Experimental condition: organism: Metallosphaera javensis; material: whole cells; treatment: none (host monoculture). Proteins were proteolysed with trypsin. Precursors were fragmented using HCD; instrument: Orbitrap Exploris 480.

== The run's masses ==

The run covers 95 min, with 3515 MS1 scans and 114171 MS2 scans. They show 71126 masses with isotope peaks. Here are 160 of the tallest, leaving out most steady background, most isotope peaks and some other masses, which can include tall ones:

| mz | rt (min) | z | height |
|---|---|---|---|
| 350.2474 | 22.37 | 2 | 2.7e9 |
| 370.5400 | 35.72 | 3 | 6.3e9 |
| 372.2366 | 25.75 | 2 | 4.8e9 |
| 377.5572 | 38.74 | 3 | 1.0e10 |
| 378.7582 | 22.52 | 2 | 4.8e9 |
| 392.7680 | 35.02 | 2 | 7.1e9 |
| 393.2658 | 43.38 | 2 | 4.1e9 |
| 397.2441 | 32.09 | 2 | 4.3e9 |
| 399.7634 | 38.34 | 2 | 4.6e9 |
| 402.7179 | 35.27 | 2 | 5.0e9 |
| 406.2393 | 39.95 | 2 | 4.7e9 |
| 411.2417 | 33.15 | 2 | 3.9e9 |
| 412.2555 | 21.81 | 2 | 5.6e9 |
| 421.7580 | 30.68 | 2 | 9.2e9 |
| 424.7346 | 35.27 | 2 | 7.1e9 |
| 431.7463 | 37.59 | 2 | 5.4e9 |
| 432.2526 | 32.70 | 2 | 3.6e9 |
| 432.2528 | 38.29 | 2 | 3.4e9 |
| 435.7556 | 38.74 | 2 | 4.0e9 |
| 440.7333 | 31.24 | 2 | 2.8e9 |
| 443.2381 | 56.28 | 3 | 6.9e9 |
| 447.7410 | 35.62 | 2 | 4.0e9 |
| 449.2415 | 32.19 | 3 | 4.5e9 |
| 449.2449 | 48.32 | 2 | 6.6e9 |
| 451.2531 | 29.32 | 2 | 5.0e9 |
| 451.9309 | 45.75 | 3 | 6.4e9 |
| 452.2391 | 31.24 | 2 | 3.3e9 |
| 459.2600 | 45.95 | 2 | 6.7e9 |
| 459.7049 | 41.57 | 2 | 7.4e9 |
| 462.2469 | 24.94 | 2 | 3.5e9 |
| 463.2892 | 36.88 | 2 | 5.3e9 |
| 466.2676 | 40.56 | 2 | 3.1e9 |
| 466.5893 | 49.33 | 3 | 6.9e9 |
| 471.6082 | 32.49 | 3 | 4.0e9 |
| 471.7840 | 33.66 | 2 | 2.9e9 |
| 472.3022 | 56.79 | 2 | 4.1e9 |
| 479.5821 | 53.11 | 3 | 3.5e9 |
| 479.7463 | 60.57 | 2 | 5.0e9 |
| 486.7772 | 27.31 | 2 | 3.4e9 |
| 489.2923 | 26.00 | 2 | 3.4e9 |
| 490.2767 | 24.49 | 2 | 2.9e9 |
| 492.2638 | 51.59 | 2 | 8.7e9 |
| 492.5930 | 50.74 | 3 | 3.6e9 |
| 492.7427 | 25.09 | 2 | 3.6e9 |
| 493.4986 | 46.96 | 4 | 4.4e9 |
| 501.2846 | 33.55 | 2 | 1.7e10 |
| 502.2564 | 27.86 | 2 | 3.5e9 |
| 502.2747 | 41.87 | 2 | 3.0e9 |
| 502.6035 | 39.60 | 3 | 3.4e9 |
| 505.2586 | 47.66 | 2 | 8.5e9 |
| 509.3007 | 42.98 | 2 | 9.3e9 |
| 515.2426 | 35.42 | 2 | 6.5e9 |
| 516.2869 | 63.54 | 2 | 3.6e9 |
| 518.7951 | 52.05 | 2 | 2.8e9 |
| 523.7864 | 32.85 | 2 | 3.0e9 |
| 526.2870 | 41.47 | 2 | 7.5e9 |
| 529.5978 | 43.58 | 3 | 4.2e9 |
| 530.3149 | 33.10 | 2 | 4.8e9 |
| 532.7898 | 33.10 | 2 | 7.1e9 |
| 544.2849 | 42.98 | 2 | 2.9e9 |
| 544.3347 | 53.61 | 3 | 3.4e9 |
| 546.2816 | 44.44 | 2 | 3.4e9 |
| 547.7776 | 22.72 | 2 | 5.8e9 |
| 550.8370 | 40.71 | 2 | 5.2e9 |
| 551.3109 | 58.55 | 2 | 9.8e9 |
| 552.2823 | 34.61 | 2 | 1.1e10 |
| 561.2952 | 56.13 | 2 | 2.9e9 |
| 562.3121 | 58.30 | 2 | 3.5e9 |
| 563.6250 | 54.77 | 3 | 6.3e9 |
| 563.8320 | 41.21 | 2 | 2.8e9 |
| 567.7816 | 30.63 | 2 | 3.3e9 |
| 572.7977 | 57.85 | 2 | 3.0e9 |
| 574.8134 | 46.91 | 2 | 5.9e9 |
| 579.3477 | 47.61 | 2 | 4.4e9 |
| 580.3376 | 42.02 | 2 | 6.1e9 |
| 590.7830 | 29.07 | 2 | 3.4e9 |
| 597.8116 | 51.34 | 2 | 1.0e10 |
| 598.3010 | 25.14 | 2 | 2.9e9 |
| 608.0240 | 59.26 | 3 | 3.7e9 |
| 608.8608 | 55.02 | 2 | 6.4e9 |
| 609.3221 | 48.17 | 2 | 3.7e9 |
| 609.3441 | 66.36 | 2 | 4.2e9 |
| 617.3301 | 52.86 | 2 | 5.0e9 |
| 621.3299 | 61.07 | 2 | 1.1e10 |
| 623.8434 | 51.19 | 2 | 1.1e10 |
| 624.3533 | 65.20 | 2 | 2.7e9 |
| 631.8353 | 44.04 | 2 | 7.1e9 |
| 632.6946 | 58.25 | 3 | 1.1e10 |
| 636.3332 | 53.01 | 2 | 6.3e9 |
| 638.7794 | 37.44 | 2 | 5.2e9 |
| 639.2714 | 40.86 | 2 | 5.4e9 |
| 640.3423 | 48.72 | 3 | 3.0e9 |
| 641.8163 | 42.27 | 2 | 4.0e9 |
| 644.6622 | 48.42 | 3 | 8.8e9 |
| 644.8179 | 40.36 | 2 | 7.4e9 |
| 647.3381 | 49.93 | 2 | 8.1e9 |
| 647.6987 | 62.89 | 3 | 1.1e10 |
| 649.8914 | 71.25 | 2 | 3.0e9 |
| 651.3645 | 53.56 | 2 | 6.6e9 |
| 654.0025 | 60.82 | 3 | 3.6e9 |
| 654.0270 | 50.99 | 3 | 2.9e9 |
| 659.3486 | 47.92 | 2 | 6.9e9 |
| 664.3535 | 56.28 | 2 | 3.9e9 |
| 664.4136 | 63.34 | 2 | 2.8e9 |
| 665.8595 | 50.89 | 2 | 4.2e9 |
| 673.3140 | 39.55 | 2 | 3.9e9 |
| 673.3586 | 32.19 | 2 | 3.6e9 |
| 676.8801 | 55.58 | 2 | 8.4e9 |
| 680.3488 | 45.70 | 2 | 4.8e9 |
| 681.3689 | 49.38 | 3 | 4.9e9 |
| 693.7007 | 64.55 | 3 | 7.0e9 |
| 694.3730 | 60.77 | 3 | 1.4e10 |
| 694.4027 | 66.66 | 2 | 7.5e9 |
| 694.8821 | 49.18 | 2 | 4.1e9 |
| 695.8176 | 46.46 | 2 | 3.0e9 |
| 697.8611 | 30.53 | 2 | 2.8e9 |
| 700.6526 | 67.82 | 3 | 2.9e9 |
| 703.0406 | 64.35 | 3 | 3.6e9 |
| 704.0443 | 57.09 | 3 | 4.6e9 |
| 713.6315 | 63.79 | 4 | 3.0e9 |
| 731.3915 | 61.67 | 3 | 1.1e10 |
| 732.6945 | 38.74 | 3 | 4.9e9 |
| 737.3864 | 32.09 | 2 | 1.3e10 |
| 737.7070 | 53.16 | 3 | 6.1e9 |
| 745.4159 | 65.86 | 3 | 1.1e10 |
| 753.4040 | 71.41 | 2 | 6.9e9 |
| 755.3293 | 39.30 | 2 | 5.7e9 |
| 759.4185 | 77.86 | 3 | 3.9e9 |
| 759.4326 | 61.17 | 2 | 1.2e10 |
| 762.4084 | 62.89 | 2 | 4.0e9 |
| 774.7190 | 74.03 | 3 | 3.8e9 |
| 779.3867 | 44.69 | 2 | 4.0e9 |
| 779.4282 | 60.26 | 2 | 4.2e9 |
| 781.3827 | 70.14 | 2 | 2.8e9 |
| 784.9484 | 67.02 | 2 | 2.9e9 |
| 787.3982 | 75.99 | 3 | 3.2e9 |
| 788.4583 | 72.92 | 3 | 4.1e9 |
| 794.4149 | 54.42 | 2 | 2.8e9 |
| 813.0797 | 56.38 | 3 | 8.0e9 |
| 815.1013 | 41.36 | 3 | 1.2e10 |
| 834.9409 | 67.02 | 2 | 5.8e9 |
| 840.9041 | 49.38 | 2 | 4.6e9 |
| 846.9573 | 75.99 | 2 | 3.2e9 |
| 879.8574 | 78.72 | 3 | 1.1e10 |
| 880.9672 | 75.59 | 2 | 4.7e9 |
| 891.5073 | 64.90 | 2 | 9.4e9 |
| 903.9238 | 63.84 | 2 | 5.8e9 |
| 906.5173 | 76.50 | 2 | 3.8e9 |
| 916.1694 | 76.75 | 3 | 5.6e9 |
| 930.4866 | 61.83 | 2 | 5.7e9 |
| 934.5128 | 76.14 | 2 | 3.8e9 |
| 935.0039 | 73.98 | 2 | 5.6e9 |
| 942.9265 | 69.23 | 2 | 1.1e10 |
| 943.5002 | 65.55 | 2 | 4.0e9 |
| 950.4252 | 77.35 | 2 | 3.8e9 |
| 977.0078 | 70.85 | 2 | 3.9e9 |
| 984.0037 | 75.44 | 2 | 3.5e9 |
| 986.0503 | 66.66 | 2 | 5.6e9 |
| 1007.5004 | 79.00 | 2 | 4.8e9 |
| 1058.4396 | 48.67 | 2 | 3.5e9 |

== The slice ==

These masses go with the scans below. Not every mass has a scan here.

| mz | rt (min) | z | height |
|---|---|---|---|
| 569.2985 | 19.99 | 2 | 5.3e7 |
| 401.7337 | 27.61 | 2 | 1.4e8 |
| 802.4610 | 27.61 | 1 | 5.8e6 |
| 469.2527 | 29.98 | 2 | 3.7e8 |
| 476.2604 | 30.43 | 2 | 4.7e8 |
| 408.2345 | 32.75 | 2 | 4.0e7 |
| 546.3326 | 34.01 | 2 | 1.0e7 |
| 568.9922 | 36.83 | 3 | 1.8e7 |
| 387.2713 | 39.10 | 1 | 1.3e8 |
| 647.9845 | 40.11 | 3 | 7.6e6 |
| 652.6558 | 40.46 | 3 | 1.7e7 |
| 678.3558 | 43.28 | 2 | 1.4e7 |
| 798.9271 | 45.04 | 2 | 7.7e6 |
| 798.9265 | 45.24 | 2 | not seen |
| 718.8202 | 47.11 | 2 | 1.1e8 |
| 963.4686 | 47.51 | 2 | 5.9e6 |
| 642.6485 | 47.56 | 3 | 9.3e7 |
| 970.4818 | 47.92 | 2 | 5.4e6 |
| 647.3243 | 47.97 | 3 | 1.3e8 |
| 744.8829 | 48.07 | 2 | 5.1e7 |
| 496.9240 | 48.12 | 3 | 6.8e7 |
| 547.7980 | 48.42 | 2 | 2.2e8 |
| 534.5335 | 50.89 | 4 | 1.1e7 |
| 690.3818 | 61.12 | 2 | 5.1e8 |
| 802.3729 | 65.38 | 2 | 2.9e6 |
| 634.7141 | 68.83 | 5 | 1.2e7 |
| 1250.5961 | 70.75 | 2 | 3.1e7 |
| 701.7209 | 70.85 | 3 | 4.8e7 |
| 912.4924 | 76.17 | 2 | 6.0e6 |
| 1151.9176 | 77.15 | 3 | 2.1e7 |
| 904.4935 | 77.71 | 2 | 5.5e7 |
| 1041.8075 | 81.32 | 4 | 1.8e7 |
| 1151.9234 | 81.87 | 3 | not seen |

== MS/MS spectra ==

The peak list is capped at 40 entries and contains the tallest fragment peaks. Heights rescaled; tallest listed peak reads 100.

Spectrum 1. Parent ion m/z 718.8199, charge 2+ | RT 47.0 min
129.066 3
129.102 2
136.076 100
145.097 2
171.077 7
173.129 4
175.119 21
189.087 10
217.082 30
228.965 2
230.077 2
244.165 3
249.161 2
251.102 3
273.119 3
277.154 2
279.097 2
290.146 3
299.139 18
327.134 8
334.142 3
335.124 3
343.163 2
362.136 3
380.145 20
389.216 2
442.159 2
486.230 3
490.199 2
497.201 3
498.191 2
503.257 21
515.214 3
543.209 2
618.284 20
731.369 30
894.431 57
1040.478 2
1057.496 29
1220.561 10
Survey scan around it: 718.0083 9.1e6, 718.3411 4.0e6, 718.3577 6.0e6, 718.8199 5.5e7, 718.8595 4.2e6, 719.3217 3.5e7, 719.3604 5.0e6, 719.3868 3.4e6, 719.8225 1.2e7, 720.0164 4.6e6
Call: TDYYYLDNVDR
Confidence in the match: very high, 99%
Next best: none close
Fragment annotation:
y1	175.12
y2	290.15
y3	389.22
y4	503.26
y5	618.28
y6	731.37
y7	894.43
y8	1057.50
y9	1220.56
b2	217.08
b3	380.15
b4	543.21
y2-NH3	273.12
y4-NH3	486.23
y8-NH3	1040.48
b3-H2O	362.14
a2	189.09
a4	515.21
int. DN	230.08
int. YL-CO	249.16
int. DY-CO	251.10
int. YL	277.15
int. DY	279.10
int. YY-CO	299.14
int. YY	327.13
int. LDN	343.16
int. DYY	442.16
int. YYY	490.20
Imm-Y	136.08

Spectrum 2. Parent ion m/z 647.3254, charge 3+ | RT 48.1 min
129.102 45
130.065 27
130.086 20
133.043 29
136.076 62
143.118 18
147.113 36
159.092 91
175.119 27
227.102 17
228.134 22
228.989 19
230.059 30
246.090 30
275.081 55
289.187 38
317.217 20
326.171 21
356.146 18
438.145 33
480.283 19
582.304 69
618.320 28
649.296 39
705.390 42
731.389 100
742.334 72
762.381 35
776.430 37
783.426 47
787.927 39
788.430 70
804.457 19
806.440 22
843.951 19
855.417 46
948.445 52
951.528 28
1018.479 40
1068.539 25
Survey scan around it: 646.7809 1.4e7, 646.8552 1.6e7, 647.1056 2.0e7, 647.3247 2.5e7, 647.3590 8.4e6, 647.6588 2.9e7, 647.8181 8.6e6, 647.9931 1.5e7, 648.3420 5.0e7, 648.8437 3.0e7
Call: none found

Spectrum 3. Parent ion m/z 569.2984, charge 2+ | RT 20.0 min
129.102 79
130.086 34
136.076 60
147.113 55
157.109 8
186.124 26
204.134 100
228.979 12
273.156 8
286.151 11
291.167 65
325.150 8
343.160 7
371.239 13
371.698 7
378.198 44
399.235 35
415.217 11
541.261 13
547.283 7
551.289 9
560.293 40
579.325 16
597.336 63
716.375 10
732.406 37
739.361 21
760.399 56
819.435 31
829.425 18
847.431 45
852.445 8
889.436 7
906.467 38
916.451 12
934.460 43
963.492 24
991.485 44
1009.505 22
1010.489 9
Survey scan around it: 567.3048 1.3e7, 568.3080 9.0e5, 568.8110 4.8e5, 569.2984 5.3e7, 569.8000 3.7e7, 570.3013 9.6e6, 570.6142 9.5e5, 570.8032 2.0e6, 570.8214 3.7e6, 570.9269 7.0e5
Call: RELPTYSSGK
Confidence in the match: very high, 99%
Next best: none close
Fragment annotation:
y1	147.11
y2	204.13
y3	291.17
y4	378.20
y5	541.26
y7	739.36
y8	852.45
b2	286.15
b3	399.24
b5	597.34
b6	760.40
b7	847.43
b8	934.46
b9	991.49
y1-H2O	129.10
y1-NH3	130.09
y2-H2O	186.12
y3-H2O	273.16
b5-H2O	579.33
b6-H2O²⁺	371.70
b7-H2O	829.43
b7-H2O²⁺	415.22
b8-H2O	916.45
a3	371.24
a6	732.41
a7	819.44
a8	906.47
a9	963.49
p-H2O²⁺	560.29
Imm-Y	136.08

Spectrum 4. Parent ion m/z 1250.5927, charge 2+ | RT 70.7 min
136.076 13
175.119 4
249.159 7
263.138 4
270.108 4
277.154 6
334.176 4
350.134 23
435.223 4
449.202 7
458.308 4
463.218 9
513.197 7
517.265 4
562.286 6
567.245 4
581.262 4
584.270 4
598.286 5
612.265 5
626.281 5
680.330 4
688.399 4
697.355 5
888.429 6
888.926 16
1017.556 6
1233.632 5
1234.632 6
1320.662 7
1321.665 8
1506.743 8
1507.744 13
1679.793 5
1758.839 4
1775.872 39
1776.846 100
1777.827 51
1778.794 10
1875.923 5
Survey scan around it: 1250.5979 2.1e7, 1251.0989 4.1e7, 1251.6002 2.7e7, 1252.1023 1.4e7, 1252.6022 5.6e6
Call: LYGEYVPGDWSSESLETEAIVR
Confidence in the match: very high, 99%
Next best: none close
Fragment annotation:
y1	175.12
y4	458.31
y6	688.40
y9	1017.56
y11	1233.63
y12	1320.66
y13	1506.74
y16²⁺	888.43
b2	277.15
b3	334.18
b4	463.22
b5	626.28
a2	249.16
a4	435.22
a5	598.29
int. PGD	270.11
int. YGE	350.13
int. GEYV	449.20
int. YGEY	513.20
Imm-Y	136.08
y11 13C	1234.63
y12 13C	1321.67
y13 13C	1507.74

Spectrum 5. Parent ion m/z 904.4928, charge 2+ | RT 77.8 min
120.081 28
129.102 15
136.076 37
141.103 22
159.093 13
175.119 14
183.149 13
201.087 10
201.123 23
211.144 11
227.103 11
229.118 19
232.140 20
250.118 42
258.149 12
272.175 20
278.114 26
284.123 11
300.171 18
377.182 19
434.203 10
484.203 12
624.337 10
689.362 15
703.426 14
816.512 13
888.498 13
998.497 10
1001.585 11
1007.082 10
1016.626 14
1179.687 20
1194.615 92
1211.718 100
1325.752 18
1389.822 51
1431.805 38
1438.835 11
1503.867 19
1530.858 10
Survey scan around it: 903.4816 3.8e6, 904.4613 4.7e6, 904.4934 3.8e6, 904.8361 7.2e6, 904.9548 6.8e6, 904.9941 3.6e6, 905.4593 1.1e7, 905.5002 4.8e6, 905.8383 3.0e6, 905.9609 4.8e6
Call: NYVGYPIIAVLMLEGR
Confidence in the match: very high, 99%
Next best: none close
Fragment annotation:
y1	175.12
y2	232.14
y8	888.50
y9	1001.59
y11	1211.72
y13	1431.81
y14	1530.86
b2	278.11
b3	377.18
b4	434.20
a2	250.12
Imm-Y	136.08

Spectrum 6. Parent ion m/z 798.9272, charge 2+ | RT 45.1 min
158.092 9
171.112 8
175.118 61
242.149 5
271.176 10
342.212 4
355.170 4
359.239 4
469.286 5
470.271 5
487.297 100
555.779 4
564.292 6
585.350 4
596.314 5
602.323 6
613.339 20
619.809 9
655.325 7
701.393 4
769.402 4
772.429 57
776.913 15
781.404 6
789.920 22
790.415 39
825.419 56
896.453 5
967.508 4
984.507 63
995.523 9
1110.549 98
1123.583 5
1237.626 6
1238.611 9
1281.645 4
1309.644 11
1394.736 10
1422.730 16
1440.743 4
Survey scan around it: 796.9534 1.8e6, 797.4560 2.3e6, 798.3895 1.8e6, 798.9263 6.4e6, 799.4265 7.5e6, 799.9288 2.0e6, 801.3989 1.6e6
Call: IGATNRPDAVDQALR
Confidence in the match: very high, 99%
Next best: none close
Fragment annotation:
y1	175.12
y3	359.24
y4	487.30
y5	602.32
y6	701.39
y7	772.43
y9	984.51
b2	171.11
b3	242.15
b6	613.34
b8	825.42
b9	896.45
b10	995.52
b11	1110.55
b11²⁺	555.78
b12	1238.61
b12²⁺	619.81
b13	1309.64
b13²⁺	655.33
b14	1422.73
y1-NH3	158.09
y2-NH3	271.18
y3-NH3	342.21
y4-H2O	469.29
y4-NH3	470.27
y10-NH3	1123.58
y11-NH3	1237.63
b6-NH3	596.31
a13	1281.65
a14	1394.74
p-H2O²⁺	789.92
p-NH3²⁺	790.42

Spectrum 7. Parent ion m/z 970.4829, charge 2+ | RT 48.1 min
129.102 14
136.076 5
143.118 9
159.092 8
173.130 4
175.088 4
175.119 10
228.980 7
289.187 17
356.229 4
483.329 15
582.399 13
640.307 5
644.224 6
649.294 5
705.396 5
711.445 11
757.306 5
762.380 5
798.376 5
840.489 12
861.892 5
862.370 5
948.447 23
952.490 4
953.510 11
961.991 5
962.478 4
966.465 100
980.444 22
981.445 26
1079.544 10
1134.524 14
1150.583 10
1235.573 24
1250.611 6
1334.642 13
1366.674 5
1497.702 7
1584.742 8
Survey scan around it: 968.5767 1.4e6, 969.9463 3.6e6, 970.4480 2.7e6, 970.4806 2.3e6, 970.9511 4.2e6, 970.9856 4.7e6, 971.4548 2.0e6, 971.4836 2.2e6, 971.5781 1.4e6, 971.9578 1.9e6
Call: no peptide assigned

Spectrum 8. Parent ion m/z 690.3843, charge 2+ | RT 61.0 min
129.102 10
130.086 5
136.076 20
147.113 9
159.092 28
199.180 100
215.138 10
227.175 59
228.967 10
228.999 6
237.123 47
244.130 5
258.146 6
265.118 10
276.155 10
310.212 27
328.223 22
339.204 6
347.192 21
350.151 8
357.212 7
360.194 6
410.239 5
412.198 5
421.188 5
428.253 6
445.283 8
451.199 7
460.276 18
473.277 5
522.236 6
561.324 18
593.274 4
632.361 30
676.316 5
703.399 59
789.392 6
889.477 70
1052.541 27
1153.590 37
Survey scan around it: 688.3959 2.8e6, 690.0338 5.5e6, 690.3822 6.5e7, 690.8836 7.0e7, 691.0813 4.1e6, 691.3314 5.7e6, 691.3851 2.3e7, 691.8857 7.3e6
Call: LLTYWAATLAEK
Confidence in the match: very high, 99%
Next best: none close
Fragment annotation:
y1	147.11
y2	276.16
y3	347.19
y4	460.28
y5	561.32
y6	632.36
y7	703.40
y8	889.48
y9	1052.54
y10	1153.59
b2	227.18
b3	328.22
y1-H2O	129.10
y1-NH3	130.09
y2-H2O	258.15
b3-H2O	310.21
b4-H2O	473.28
a2	199.18
int. LT	215.14
int. TY-CO	237.12
int. AAT	244.13
int. TY	265.12
int. YW	350.15
int. AATL	357.21
int. YWA	421.19
int. TYW	451.20
int. TYWA	522.24
Imm-Y	136.08
Imm-W	159.09

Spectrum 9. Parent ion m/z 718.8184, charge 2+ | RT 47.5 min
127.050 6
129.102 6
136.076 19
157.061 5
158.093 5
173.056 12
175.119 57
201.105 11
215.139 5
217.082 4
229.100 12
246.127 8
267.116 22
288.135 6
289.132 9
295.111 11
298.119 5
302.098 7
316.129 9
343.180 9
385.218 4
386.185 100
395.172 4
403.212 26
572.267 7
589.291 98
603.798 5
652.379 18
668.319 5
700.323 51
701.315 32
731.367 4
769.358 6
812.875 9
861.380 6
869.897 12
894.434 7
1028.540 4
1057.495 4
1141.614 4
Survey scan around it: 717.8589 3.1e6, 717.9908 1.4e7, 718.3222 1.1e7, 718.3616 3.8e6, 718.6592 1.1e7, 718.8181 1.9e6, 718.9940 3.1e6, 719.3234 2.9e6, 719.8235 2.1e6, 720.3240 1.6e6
The same precursor as scan 1 and at about the same time. Recurring here: that scan's b2, y1, y6, y7 and y8.
Call: TDYYYLDNVDR
Confidence in the match: very high, 99%
Next best: none close
Fragment annotation:
y1	175.12
y6	731.37
y7	894.43
y8	1057.50
b2	217.08
y1-NH3	158.09
Imm-Y	136.08

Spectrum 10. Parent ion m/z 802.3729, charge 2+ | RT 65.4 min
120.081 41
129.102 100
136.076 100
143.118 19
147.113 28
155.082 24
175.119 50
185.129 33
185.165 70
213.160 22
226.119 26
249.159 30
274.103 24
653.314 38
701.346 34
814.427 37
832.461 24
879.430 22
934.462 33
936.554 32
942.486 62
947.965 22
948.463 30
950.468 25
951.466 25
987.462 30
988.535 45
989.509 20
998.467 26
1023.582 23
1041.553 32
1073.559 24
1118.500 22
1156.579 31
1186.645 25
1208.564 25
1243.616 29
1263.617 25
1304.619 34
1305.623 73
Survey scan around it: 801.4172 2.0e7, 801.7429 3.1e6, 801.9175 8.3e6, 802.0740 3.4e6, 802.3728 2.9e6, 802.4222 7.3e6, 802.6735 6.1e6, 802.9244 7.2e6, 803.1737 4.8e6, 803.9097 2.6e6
Call: TGDSSDVQLAFM[Oxidation]FR[Methyl]
Confidence in the match: very low, 35%
Next best: none close
Fragment annotation:
y5	701.35
y6	814.43
y7	942.49
y8	1041.55
y9	1156.58
y10	1243.62
b3	274.10
Imm-F	120.08

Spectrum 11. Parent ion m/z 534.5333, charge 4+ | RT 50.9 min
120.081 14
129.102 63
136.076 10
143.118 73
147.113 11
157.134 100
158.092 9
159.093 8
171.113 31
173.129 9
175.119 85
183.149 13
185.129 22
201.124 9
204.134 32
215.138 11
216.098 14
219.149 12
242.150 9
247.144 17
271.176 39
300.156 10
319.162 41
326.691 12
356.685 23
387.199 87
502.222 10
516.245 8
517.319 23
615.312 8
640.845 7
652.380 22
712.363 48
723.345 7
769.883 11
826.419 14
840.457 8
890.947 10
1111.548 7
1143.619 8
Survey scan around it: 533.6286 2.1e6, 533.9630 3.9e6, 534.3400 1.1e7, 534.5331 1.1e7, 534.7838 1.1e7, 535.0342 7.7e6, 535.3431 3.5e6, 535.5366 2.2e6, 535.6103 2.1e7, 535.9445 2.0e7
Call: ALGLELEEHGFVKPIDPDR
Confidence in the match: very high, 99%
Next best: none close
Fragment annotation:
y1	175.12
y3	387.20
y4	502.22
y5	615.31
y6	712.36
y6²⁺	356.69
y7	840.46
y10	1143.62
y11²⁺	640.85
y13²⁺	769.88
y14²⁺	826.42
y15²⁺	890.95
b2	185.13
b3	242.15
y1-NH3	158.09
a2	157.13
int. LG-CO	143.12
int. LG	171.11
int. FV-CO	219.15
int. FV	247.14
int. GLE	300.16
Imm-F	120.08

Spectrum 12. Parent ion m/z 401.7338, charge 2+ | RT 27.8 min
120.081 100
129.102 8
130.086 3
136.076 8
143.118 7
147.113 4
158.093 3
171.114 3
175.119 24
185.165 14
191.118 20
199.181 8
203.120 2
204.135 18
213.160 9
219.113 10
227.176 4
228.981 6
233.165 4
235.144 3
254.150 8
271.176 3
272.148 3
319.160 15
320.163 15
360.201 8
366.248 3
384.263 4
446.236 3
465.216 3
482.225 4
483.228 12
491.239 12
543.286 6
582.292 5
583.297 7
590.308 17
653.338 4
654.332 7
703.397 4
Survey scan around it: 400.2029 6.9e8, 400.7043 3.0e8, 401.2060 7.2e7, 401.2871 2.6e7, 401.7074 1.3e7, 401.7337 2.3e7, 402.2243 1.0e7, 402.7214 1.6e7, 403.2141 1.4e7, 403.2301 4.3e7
Call: VLVMGAGR
Confidence in the match: high, 90%
Next best: none close
Fragment annotation:
y1	175.12
y4	360.20
y5	491.24
y6	590.31
y7	703.40
b2	213.16
y1-NH3	158.09
a2	185.17

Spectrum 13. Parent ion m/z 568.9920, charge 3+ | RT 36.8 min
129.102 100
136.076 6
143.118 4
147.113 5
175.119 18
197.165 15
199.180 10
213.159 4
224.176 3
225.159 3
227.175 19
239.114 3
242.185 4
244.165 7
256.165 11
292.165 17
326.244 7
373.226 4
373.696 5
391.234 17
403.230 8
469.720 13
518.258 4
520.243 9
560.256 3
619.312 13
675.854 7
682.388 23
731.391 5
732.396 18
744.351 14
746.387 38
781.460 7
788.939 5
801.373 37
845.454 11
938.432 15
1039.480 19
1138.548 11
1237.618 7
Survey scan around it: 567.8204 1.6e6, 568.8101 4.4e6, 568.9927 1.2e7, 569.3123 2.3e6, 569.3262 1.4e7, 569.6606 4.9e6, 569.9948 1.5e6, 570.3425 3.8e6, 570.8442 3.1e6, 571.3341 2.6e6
Call: KILIVVTHGPEDLDR
Confidence in the match: very high, 99%
Next best: none close
Fragment annotation:
y1	175.12
y3	403.23
y4	518.26
y6	744.35
y7	801.37
y8	938.43
y8²⁺	469.72
y9	1039.48
y9²⁺	520.24
y10	1138.55
y11	1237.62
y11²⁺	619.31
y12²⁺	675.85
y13²⁺	732.40
y14²⁺	788.94
b2	242.19
b2-H2O	224.18
b2-NH3	225.16
int. LIV	326.24

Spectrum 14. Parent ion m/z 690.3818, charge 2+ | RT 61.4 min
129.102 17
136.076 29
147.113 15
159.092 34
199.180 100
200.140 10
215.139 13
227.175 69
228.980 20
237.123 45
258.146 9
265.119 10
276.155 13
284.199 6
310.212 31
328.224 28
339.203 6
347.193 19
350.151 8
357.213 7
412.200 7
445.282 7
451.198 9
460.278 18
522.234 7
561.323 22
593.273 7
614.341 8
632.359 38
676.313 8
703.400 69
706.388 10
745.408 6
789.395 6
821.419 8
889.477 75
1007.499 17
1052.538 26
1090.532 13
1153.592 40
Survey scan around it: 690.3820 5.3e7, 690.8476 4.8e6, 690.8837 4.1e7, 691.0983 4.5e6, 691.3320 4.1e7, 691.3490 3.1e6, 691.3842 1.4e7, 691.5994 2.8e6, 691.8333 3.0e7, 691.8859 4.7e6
Same precursor as scan 8 and at about the same time. Recurring here: that scan's y3, y4, y5, y6, y7, y8, y9 and y10.
Call: LLTYWAATLAEK
Confidence in the match: very high, 99%
Next best: none close
Fragment annotation:
y1	147.11
y2	276.16
y3	347.19
y4	460.28
y5	561.32
y6	632.36
y7	703.40
y8	889.48
y9	1052.54
y10	1153.59
b2	227.18
b3	328.22
y1-H2O	129.10
y2-H2O	258.15
b3-H2O	310.21
a2	199.18
int. LT	215.14
int. TY-CO	237.12
int. TY	265.12
int. YW	350.15
int. AATL	357.21
int. TYW	451.20
int. TYWA	522.23
Imm-Y	136.08
Imm-W	159.09

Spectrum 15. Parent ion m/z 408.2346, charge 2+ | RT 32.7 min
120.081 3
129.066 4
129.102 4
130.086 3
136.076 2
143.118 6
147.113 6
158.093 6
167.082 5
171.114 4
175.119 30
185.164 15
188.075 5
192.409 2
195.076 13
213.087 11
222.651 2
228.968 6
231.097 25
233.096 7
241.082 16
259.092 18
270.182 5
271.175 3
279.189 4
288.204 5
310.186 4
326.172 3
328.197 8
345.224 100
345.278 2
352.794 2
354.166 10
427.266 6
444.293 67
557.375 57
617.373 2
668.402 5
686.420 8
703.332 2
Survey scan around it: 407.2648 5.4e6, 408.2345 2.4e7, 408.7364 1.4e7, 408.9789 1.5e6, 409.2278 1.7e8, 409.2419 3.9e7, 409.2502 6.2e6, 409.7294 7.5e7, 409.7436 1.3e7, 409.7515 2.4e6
Call: EEIVGLR
Confidence in the match: very high, 98%
Next best: none close
Fragment annotation:
y1	175.12
y2	288.20
y3	345.22
y4	444.29
y4²⁺	222.65
y5	557.38
y5²⁺	279.19
y6	686.42
b2	259.09
y1-NH3	158.09
y2-NH3	271.18
y3-NH3	328.20
y4-NH3	427.27
y6-H2O	668.40
b2-H2O	241.08
b3-H2O	354.17
a2	231.10
int. GL-CO	143.12
int. GL	171.11
int. IVG	270.18

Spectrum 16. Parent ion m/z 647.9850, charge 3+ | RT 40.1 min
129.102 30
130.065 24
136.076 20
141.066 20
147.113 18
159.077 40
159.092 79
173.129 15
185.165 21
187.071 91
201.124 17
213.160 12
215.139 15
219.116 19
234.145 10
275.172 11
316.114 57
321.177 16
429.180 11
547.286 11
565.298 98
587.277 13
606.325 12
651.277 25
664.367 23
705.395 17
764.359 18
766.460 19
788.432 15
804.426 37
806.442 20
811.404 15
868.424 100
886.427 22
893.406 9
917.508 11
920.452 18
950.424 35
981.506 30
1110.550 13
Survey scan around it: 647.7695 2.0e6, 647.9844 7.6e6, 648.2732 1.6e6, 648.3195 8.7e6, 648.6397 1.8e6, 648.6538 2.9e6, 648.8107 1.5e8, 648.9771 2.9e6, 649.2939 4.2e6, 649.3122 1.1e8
Call: KVQSYVTWGELNM[Oxidation]DGAK
Confidence in the match: very high, 99%
Next best: none close
Fragment annotation:
y1	147.11
y3	275.17
y6	651.28
y7	764.36
y8	893.41
y9	950.42
b5	606.33
b6	705.40
b7	806.44
y1-H2O	129.10
y2-NH3	201.12
y6-CH4SO	587.28
y9-CH4SO	886.43
b7-H2O	788.43
Imm-Y	136.08
Imm-W	159.09

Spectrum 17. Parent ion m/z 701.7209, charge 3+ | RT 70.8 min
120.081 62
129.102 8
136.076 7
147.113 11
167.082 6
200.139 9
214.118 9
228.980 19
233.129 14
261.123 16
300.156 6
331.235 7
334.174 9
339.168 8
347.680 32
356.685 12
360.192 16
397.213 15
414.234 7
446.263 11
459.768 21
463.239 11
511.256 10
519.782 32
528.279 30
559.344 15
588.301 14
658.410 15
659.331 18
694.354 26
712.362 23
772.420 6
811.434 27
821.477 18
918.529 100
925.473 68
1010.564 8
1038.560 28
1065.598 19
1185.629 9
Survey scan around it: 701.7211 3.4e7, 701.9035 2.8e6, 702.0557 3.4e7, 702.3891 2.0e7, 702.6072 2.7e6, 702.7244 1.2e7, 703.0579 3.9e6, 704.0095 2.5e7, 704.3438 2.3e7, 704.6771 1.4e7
Call: KAAE[Methyl]NPSVNLFPYVLDAIK
Confidence in the match: moderate, 80%
Next best: K[Methyl]AAENPSVNLFPYVLDAIK, very low, 10%
Fragment annotation (first sequence):
y1	147.11
y3	331.24
y4	446.26
y5	559.34
y6	658.41
y7	821.48
y8	918.53
y8²⁺	459.77
y9	1065.60
b2	200.14
b4	414.23
b5	528.28
b7	712.36
b7²⁺	356.69
b8	811.43
b9	925.47
b9²⁺	463.24
b10	1038.56
b10²⁺	519.78
b11	1185.63
y1-H2O	129.10
b4-NH3	397.21
b5-NH3	511.26
b7-H2O	694.35
b7-H2O²⁺	347.68
a10	1010.56
int. VN	214.12
int. PY-CO	233.13
int. PY	261.12
int. LDA	300.16
int. PYV	360.19
int. PYVLD	588.30
Imm-F	120.08
Imm-Y	136.08

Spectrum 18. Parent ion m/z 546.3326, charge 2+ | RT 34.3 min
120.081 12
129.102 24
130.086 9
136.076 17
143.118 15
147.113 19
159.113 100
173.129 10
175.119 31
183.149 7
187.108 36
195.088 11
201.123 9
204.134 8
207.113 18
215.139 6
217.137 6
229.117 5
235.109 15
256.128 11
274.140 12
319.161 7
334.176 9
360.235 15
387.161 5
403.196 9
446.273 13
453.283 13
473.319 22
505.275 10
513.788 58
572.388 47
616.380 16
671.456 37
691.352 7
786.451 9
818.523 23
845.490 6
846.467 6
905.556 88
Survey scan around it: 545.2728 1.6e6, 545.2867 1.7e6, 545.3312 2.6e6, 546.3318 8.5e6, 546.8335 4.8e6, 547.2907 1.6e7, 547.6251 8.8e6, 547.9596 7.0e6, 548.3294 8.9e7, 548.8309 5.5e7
Call: SVSFVVLGKR
Confidence in the match: very high, 99%
Next best: none close
Fragment annotation:
y1	175.12
y3	360.24
y4	473.32
y5	572.39
y6	671.46
y7	818.52
y8	905.56
y8²⁺	453.28
b2	187.11
b3	274.14
b3-H2O	256.13
b4-H2O	403.20
a2	159.11
int. SF-CO	207.11
int. SF	235.11
int. VSF	334.18
Imm-F	120.08

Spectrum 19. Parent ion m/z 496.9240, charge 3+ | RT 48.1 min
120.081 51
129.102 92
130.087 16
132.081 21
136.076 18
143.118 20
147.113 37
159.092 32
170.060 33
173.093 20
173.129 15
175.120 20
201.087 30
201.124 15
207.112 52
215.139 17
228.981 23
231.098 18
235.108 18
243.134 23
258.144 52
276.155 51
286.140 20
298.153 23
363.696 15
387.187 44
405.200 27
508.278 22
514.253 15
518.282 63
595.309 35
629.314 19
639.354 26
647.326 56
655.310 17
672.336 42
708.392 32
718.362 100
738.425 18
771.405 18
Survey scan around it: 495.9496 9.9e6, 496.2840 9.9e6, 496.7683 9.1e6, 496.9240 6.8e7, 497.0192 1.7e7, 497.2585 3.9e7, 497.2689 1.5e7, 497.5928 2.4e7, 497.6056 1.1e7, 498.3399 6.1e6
Call: WKIDEVAELEEK
Confidence in the match: very high, 99%
Next best: none close
Fragment annotation:
y1	147.11
y2	276.16
y3	405.20
y4	518.28
y5	647.33
y6	718.36
b5	672.34
b6	771.41
y1-H2O	129.10
y1-NH3	130.09
y2-H2O	258.14
y3-H2O	387.19
y5-H2O	629.31
b2-NH3	298.15
b5-NH3	655.31
int. AE-CO	173.09
int. AE	201.09
int. EL-CO	215.14
int. EL	243.13
Imm-W	159.09

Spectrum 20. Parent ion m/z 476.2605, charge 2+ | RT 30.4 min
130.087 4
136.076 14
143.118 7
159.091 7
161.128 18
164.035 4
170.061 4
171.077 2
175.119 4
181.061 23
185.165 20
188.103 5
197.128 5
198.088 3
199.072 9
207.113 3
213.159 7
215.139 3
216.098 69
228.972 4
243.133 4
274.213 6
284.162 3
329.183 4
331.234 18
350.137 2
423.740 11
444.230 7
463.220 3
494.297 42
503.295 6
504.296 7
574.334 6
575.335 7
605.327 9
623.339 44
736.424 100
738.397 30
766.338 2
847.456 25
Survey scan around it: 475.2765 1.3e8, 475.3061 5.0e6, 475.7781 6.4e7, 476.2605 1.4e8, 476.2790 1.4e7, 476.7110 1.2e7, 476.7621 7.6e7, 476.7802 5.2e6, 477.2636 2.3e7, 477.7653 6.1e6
Call: no reliable match

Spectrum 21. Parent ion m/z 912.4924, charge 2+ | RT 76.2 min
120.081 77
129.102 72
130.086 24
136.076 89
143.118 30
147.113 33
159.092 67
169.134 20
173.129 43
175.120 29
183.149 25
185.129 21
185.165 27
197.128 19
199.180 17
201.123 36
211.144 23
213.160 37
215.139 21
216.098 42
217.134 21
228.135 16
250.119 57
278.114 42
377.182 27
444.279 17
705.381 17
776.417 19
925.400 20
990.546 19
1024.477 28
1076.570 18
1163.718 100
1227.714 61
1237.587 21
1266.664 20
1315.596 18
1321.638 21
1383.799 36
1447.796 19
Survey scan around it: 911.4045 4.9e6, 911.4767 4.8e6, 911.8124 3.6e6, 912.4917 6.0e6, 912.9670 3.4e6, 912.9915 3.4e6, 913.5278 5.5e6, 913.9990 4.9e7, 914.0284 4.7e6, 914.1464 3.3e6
Compared with scan 5, the neutral mass is about 16.00 Da heavier. Shared peaks include scan 5's b2, b3 and y1. Shifted by that mass: that scan's y11 to 1227.71, y13 to 1447.80.
Call: NYVGYPIIAVLM[Oxidation]LEGR
Confidence in the match: high, 90%
Next best: none close
Fragment annotation:
y1	175.12
y11	1227.71
y13	1447.80
b2	278.11
b3	377.18
y11-CH4SO	1163.72
y13-CH4SO	1383.80
a2	250.12
Imm-Y	136.08

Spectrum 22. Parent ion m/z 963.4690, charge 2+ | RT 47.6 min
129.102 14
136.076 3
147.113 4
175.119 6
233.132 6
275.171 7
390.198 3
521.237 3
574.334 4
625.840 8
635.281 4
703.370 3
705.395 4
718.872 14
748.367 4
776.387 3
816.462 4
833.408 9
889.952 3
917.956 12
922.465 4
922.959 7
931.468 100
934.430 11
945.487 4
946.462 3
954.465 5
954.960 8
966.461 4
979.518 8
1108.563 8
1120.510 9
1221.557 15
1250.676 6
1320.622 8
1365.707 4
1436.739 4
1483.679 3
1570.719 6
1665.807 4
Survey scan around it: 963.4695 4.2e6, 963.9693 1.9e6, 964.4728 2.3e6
Compared with scan 16, the neutral mass is about 16.01 Da lighter. The peaks in common include scan 16's b6, y1 and y3. Shifted by that mass: that scan's y6 to 635.28, y7 to 748.37, y9 to 934.43.
Call: KVQSYVTWGELNMDGAK
Confidence in the match: high, 90%
Next best: none close
Fragment annotation:
y1	147.11
y3	275.17
y4	390.20
y5	521.24
y6	635.28
y7	748.37
y9	934.43
y10	1120.51
y11	1221.56
y12	1320.62
y13	1483.68
y14	1570.72
b6	705.40
y1-H2O	129.10
p-H2O²⁺	954.47
p-NH3²⁺	954.96
Imm-Y	136.08

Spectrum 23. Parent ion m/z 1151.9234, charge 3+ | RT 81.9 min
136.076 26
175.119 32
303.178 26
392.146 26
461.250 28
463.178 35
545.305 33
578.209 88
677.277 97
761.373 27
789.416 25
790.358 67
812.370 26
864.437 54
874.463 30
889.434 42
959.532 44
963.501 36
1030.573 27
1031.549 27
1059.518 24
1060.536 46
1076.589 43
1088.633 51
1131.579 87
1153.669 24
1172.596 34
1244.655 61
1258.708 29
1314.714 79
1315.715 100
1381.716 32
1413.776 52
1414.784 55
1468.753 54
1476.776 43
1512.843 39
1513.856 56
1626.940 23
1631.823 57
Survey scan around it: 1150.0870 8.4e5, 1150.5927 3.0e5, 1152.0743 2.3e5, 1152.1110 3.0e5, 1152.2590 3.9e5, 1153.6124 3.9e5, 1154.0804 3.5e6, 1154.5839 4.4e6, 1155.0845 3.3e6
Call: AGAIETTFKEETETDLIGEQTILVGGVMELMK
Confidence in the match: low, 60%
Next best: none close
Fragment annotation:
y8	864.44
y9	963.50
y10	1076.59
b15²⁺	812.37

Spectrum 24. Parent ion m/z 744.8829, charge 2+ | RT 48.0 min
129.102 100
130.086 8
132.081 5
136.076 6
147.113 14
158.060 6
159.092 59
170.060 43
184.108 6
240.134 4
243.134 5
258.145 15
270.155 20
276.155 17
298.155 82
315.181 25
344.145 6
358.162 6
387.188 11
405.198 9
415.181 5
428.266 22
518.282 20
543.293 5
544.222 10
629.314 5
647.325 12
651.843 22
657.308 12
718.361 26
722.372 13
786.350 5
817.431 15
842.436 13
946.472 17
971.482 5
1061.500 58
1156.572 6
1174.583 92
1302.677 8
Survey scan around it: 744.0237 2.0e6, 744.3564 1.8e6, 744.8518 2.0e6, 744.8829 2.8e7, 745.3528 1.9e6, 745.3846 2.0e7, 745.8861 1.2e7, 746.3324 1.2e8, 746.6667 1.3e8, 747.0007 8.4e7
Same neutral mass as scan 19, in a different charge state and at about the same time. The peaks in common include scan 19's y1, y2, y3, y4, y5 and y6.
Call: WKIDEVAELEEK
Confidence in the match: very high, 99%
Next best: none close
Fragment annotation:
y1	147.11
y2	276.16
y3	405.20
y4	518.28
y5	647.33
y6	718.36
y7	817.43
y8	946.47
y9	1061.50
y10	1174.58
y11	1302.68
y11²⁺	651.84
b2	315.18
b3	428.27
b4	543.29
b7	842.44
b8	971.48
y1-H2O	129.10
y1-NH3	130.09
y2-H2O	258.15
y3-H2O	387.19
y5-H2O	629.31
y10-H2O	1156.57
b2-NH3	298.16
int. EL	243.13
int. DEV	344.15
int. IDE	358.16
int. DEVA	415.18
Imm-W	159.09

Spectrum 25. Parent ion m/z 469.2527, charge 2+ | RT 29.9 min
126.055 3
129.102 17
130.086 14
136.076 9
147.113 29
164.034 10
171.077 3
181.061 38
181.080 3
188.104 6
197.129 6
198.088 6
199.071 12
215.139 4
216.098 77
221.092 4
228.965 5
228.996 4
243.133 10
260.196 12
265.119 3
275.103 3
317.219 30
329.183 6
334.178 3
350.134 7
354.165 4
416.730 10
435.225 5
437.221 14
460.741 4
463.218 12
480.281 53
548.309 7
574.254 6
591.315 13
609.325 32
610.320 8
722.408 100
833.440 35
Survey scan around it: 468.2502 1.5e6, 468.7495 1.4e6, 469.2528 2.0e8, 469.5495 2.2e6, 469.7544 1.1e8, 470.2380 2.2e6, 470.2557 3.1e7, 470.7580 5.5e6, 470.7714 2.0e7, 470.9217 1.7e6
Call: SQLYDALK
Confidence in the match: moderate, 75%
Next best: none close
Fragment annotation:
y1	147.11
y2	260.20
y5	609.33
y6	722.41
b2	216.10
b3	329.18
y1-H2O	129.10
y1-NH3	130.09
y5-H2O	591.32
y7-NH3	833.44
y7-H2O²⁺	416.73
b2-H2O	198.09
b2-NH3	199.07
a2	188.10
p-NH3²⁺	460.74
int. YDA	350.13
int. LYDA	463.22
Imm-Y	136.08

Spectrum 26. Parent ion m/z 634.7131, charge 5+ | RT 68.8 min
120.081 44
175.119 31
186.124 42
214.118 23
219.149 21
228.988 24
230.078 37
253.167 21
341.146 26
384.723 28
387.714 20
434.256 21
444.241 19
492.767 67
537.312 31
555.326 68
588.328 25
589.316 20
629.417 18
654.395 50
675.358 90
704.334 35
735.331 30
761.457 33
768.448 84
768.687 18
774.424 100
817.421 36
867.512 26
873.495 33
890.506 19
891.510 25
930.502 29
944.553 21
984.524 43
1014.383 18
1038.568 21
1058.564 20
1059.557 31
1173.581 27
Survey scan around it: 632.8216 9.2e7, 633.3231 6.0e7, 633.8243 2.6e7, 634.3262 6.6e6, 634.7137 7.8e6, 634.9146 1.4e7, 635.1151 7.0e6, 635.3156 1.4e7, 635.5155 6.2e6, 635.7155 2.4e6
Call: IR[Methyl]PSSVNVVDISHMDEDAMDAVVSHYLR
Confidence in the match: very low, 30%
Next best: none close
Fragment annotation:
y1	175.12
y4	588.33
y5	675.36
y6	774.42
y6²⁺	387.71
y7	873.50
y9	1059.56
y19³⁺	735.33
b5	555.33
b6	654.40
b7	768.45
b7²⁺	384.72
b8	867.51
b8²⁺	434.26
b19³⁺	704.33
y10-NH3	1173.58
b5-H2O	537.31
int. VN-CO	186.12
int. VN	214.12

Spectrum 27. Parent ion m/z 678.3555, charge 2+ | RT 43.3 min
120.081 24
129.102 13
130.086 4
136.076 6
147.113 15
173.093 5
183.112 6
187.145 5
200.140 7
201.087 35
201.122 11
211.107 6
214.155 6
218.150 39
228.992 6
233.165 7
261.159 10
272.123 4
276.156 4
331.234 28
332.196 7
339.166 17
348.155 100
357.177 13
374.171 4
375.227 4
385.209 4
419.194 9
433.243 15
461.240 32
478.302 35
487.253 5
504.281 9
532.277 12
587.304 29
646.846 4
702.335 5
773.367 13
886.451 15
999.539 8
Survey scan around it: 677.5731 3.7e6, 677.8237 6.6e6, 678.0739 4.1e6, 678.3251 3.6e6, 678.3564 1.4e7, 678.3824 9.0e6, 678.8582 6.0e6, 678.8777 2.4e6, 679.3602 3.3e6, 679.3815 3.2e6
Call: EVQIIADPDVEK
Confidence in the match: very high, 99%
Next best: none close
Fragment annotation:
y1	147.11
y2	276.16
y3	375.23
y5	587.30
y6	702.34
y7	773.37
y8	886.45
y9	999.54
b3	357.18
y1-H2O	129.10
y1-NH3	130.09
b2-H2O	211.11
b3-H2O	339.17
a2	201.12

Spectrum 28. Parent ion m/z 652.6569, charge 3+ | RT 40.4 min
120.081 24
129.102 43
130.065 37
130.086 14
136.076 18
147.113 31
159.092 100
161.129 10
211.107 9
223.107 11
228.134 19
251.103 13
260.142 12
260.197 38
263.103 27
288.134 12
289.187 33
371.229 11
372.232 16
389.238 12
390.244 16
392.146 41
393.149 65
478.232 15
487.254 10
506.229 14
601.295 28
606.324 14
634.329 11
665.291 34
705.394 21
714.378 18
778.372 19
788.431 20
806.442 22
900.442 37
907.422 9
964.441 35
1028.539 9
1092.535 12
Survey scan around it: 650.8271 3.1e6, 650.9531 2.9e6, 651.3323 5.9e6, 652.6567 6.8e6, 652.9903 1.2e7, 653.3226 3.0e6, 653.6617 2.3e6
Call: none found

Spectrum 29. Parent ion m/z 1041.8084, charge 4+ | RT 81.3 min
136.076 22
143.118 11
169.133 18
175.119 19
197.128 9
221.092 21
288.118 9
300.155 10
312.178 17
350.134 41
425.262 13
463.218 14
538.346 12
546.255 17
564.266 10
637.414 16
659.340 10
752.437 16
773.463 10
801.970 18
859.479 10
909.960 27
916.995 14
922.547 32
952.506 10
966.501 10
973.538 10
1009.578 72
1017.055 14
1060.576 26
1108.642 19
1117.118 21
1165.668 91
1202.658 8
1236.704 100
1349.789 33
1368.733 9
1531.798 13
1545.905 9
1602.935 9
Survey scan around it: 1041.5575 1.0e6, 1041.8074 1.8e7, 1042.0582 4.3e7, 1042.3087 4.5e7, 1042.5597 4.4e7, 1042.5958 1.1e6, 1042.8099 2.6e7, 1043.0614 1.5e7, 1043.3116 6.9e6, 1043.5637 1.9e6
Call: YGELSLQEEINKVTEGILNSLDDGPVIAGVSGLDVLLHR isolated at M+1
Confidence in the match: moderate, 80%
Next best: none close
Fragment annotation:
y1	175.12
y2	312.18
y3	425.26
y4	538.35
y5	637.41
y6	752.44
y8	922.55
y9	1009.58
y10	1108.64
y11	1165.67
y12	1236.70
y13	1349.79
y15	1545.91
y15²⁺	773.46
y16	1602.94
y16²⁺	801.97
y17²⁺	859.48
y18²⁺	917.00
y19²⁺	973.54
y20²⁺	1017.06
b2	221.09
b3	350.13
b4	463.22
int. PV-CO	169.13
int. PV	197.13
int. TEG	288.12
int. GEL	300.16
Imm-Y	136.08

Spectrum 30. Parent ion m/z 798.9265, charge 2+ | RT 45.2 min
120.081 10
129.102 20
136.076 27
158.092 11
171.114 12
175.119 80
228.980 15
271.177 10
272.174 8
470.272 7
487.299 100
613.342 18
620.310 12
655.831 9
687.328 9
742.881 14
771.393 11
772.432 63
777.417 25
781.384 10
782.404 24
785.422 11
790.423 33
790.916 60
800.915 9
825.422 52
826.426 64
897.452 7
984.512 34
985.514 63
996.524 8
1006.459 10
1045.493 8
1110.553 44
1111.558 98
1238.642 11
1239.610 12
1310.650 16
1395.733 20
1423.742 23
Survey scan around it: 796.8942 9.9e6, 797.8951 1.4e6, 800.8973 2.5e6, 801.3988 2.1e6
The same precursor as scan 6 and at about the same time. The peaks in common include scan 6's b2, b6, b8, b11, y1, y4, y7 and y9.
Call: IGATNRPDAVDQALR
Confidence in the match: high, 90%
Next best: none close
Fragment annotation:
y1	175.12
y4	487.30
y7	772.43
y9	984.51
b2	171.11
b6	613.34
b8	825.42
b11	1110.55
y1-NH3	158.09
y2-NH3	271.18
y4-NH3	470.27

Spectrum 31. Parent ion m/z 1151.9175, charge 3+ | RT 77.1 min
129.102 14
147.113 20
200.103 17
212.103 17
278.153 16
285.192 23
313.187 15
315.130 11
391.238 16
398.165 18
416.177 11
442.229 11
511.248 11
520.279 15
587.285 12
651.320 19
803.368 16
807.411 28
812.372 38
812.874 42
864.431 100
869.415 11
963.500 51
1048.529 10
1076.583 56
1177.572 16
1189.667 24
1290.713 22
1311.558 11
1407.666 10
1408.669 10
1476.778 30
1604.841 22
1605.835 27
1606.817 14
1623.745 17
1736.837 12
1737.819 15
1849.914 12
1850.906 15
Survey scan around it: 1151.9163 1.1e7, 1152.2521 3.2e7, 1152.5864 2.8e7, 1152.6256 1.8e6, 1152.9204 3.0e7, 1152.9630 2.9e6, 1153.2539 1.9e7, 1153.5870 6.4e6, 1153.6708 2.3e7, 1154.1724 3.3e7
Call: AGAIETTFKEETETDLIGEQTILVGGVMELMK
Confidence in the match: very high, 99%
Next best: none close
Fragment annotation:
y1	147.11
y2	278.15
y3	391.24
y4	520.28
y5	651.32
y7	807.41
y8	864.43
y9	963.50
y10	1076.58
y11	1189.67
y12	1290.71
y15	1604.84
b3	200.10
b4	313.19
b5	442.23
b10	1048.53
b11	1177.57
b13	1407.67
b15	1623.75
b15²⁺	812.37
b17	1849.91
y1-H2O	129.10
b15-H2O²⁺	803.37
a4	285.19
int. GEQ	315.13
int. GEQT	416.18
b15²⁺ 13C	812.87
b13 13C	1408.67
y15 13C	1605.84
b17 13C	1850.91

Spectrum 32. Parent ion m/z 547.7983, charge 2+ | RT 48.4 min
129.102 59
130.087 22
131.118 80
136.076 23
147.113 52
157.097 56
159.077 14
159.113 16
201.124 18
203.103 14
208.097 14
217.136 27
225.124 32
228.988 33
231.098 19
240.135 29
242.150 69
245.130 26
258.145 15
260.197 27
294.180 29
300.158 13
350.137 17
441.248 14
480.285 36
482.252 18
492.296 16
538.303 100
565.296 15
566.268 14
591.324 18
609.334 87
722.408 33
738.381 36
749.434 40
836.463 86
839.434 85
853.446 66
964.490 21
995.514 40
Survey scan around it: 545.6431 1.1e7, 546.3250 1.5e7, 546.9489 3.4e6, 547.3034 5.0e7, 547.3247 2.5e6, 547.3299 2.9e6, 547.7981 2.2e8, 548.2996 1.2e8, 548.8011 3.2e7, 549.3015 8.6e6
Call: VGVTEAPFFK
Confidence in the match: very high, 99%
Next best: none close
Fragment annotation:
y1	147.11
y2	294.18
y3	441.25
y4	538.30
y5	609.33
y6	738.38
y7	839.43
y9	995.51
b2	157.10
y1-NH3	130.09
a2	129.10
int. VT	201.12
int. TE-CO	203.10
int. TE	231.10
int. GVT-H2O	240.14
int. PF	245.13
int. GVT	258.15

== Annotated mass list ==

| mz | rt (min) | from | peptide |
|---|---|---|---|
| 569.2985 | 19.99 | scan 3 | RELPTYSSGK |
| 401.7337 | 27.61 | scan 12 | VLVMGAGR |
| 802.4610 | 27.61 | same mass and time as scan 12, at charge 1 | VLVMGAGR |
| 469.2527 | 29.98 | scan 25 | SQLYDALK (uncertain) |
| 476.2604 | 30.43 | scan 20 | no label |
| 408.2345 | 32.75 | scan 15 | EEIVGLR |
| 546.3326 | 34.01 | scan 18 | SVSFVVLGKR |
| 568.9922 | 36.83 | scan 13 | KILIVVTHGPEDLDR |
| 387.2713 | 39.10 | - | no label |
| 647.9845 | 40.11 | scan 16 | KVQSYVTWGELNM[Oxidation]DGAK |
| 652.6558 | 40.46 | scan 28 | no label |
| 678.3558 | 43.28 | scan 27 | EVQIIADPDVEK |
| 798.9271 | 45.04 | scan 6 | IGATNRPDAVDQALR |
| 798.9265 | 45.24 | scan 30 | IGATNRPDAVDQALR |
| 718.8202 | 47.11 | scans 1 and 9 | TDYYYLDNVDR |
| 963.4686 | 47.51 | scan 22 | KVQSYVTWGELNMDGAK |
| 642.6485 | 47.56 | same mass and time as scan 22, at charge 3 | KVQSYVTWGELNMDGAK |
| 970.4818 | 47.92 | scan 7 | no label |
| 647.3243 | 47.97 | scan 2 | no label |
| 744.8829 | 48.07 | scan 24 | WKIDEVAELEEK |
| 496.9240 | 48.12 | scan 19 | WKIDEVAELEEK |
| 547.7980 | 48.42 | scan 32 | VGVTEAPFFK |
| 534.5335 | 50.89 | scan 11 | ALGLELEEHGFVKPIDPDR |
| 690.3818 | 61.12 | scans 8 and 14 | LLTYWAATLAEK |
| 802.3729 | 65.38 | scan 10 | TGDSSDVQLAFM[Oxidation]FR[Methyl] (only a guess) |
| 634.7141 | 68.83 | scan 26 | IR[Methyl]PSSVNVVDISHMDEDAMDAVVSHYLR (only a guess) |
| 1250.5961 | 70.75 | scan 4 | LYGEYVPGDWSSESLETEAIVR |
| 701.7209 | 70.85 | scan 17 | KAAE[Methyl]NPSVNLFPYVLDAIK (site uncertain) |
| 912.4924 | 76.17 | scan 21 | NYVGYPIIAVLM[Oxidation]LEGR |
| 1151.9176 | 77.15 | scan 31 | AGAIETTFKEETETDLIGEQTILVGGVMELMK |
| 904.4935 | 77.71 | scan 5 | NYVGYPIIAVLMLEGR |
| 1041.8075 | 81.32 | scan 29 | YGELSLQEEINKVTEGILNSLDDGPVIAGVSGLDVLLHR isolated at M+1 (uncertain) |
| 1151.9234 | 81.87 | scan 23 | AGAIETTFKEETETDLIGEQTILVGGVMELMK (uncertain) |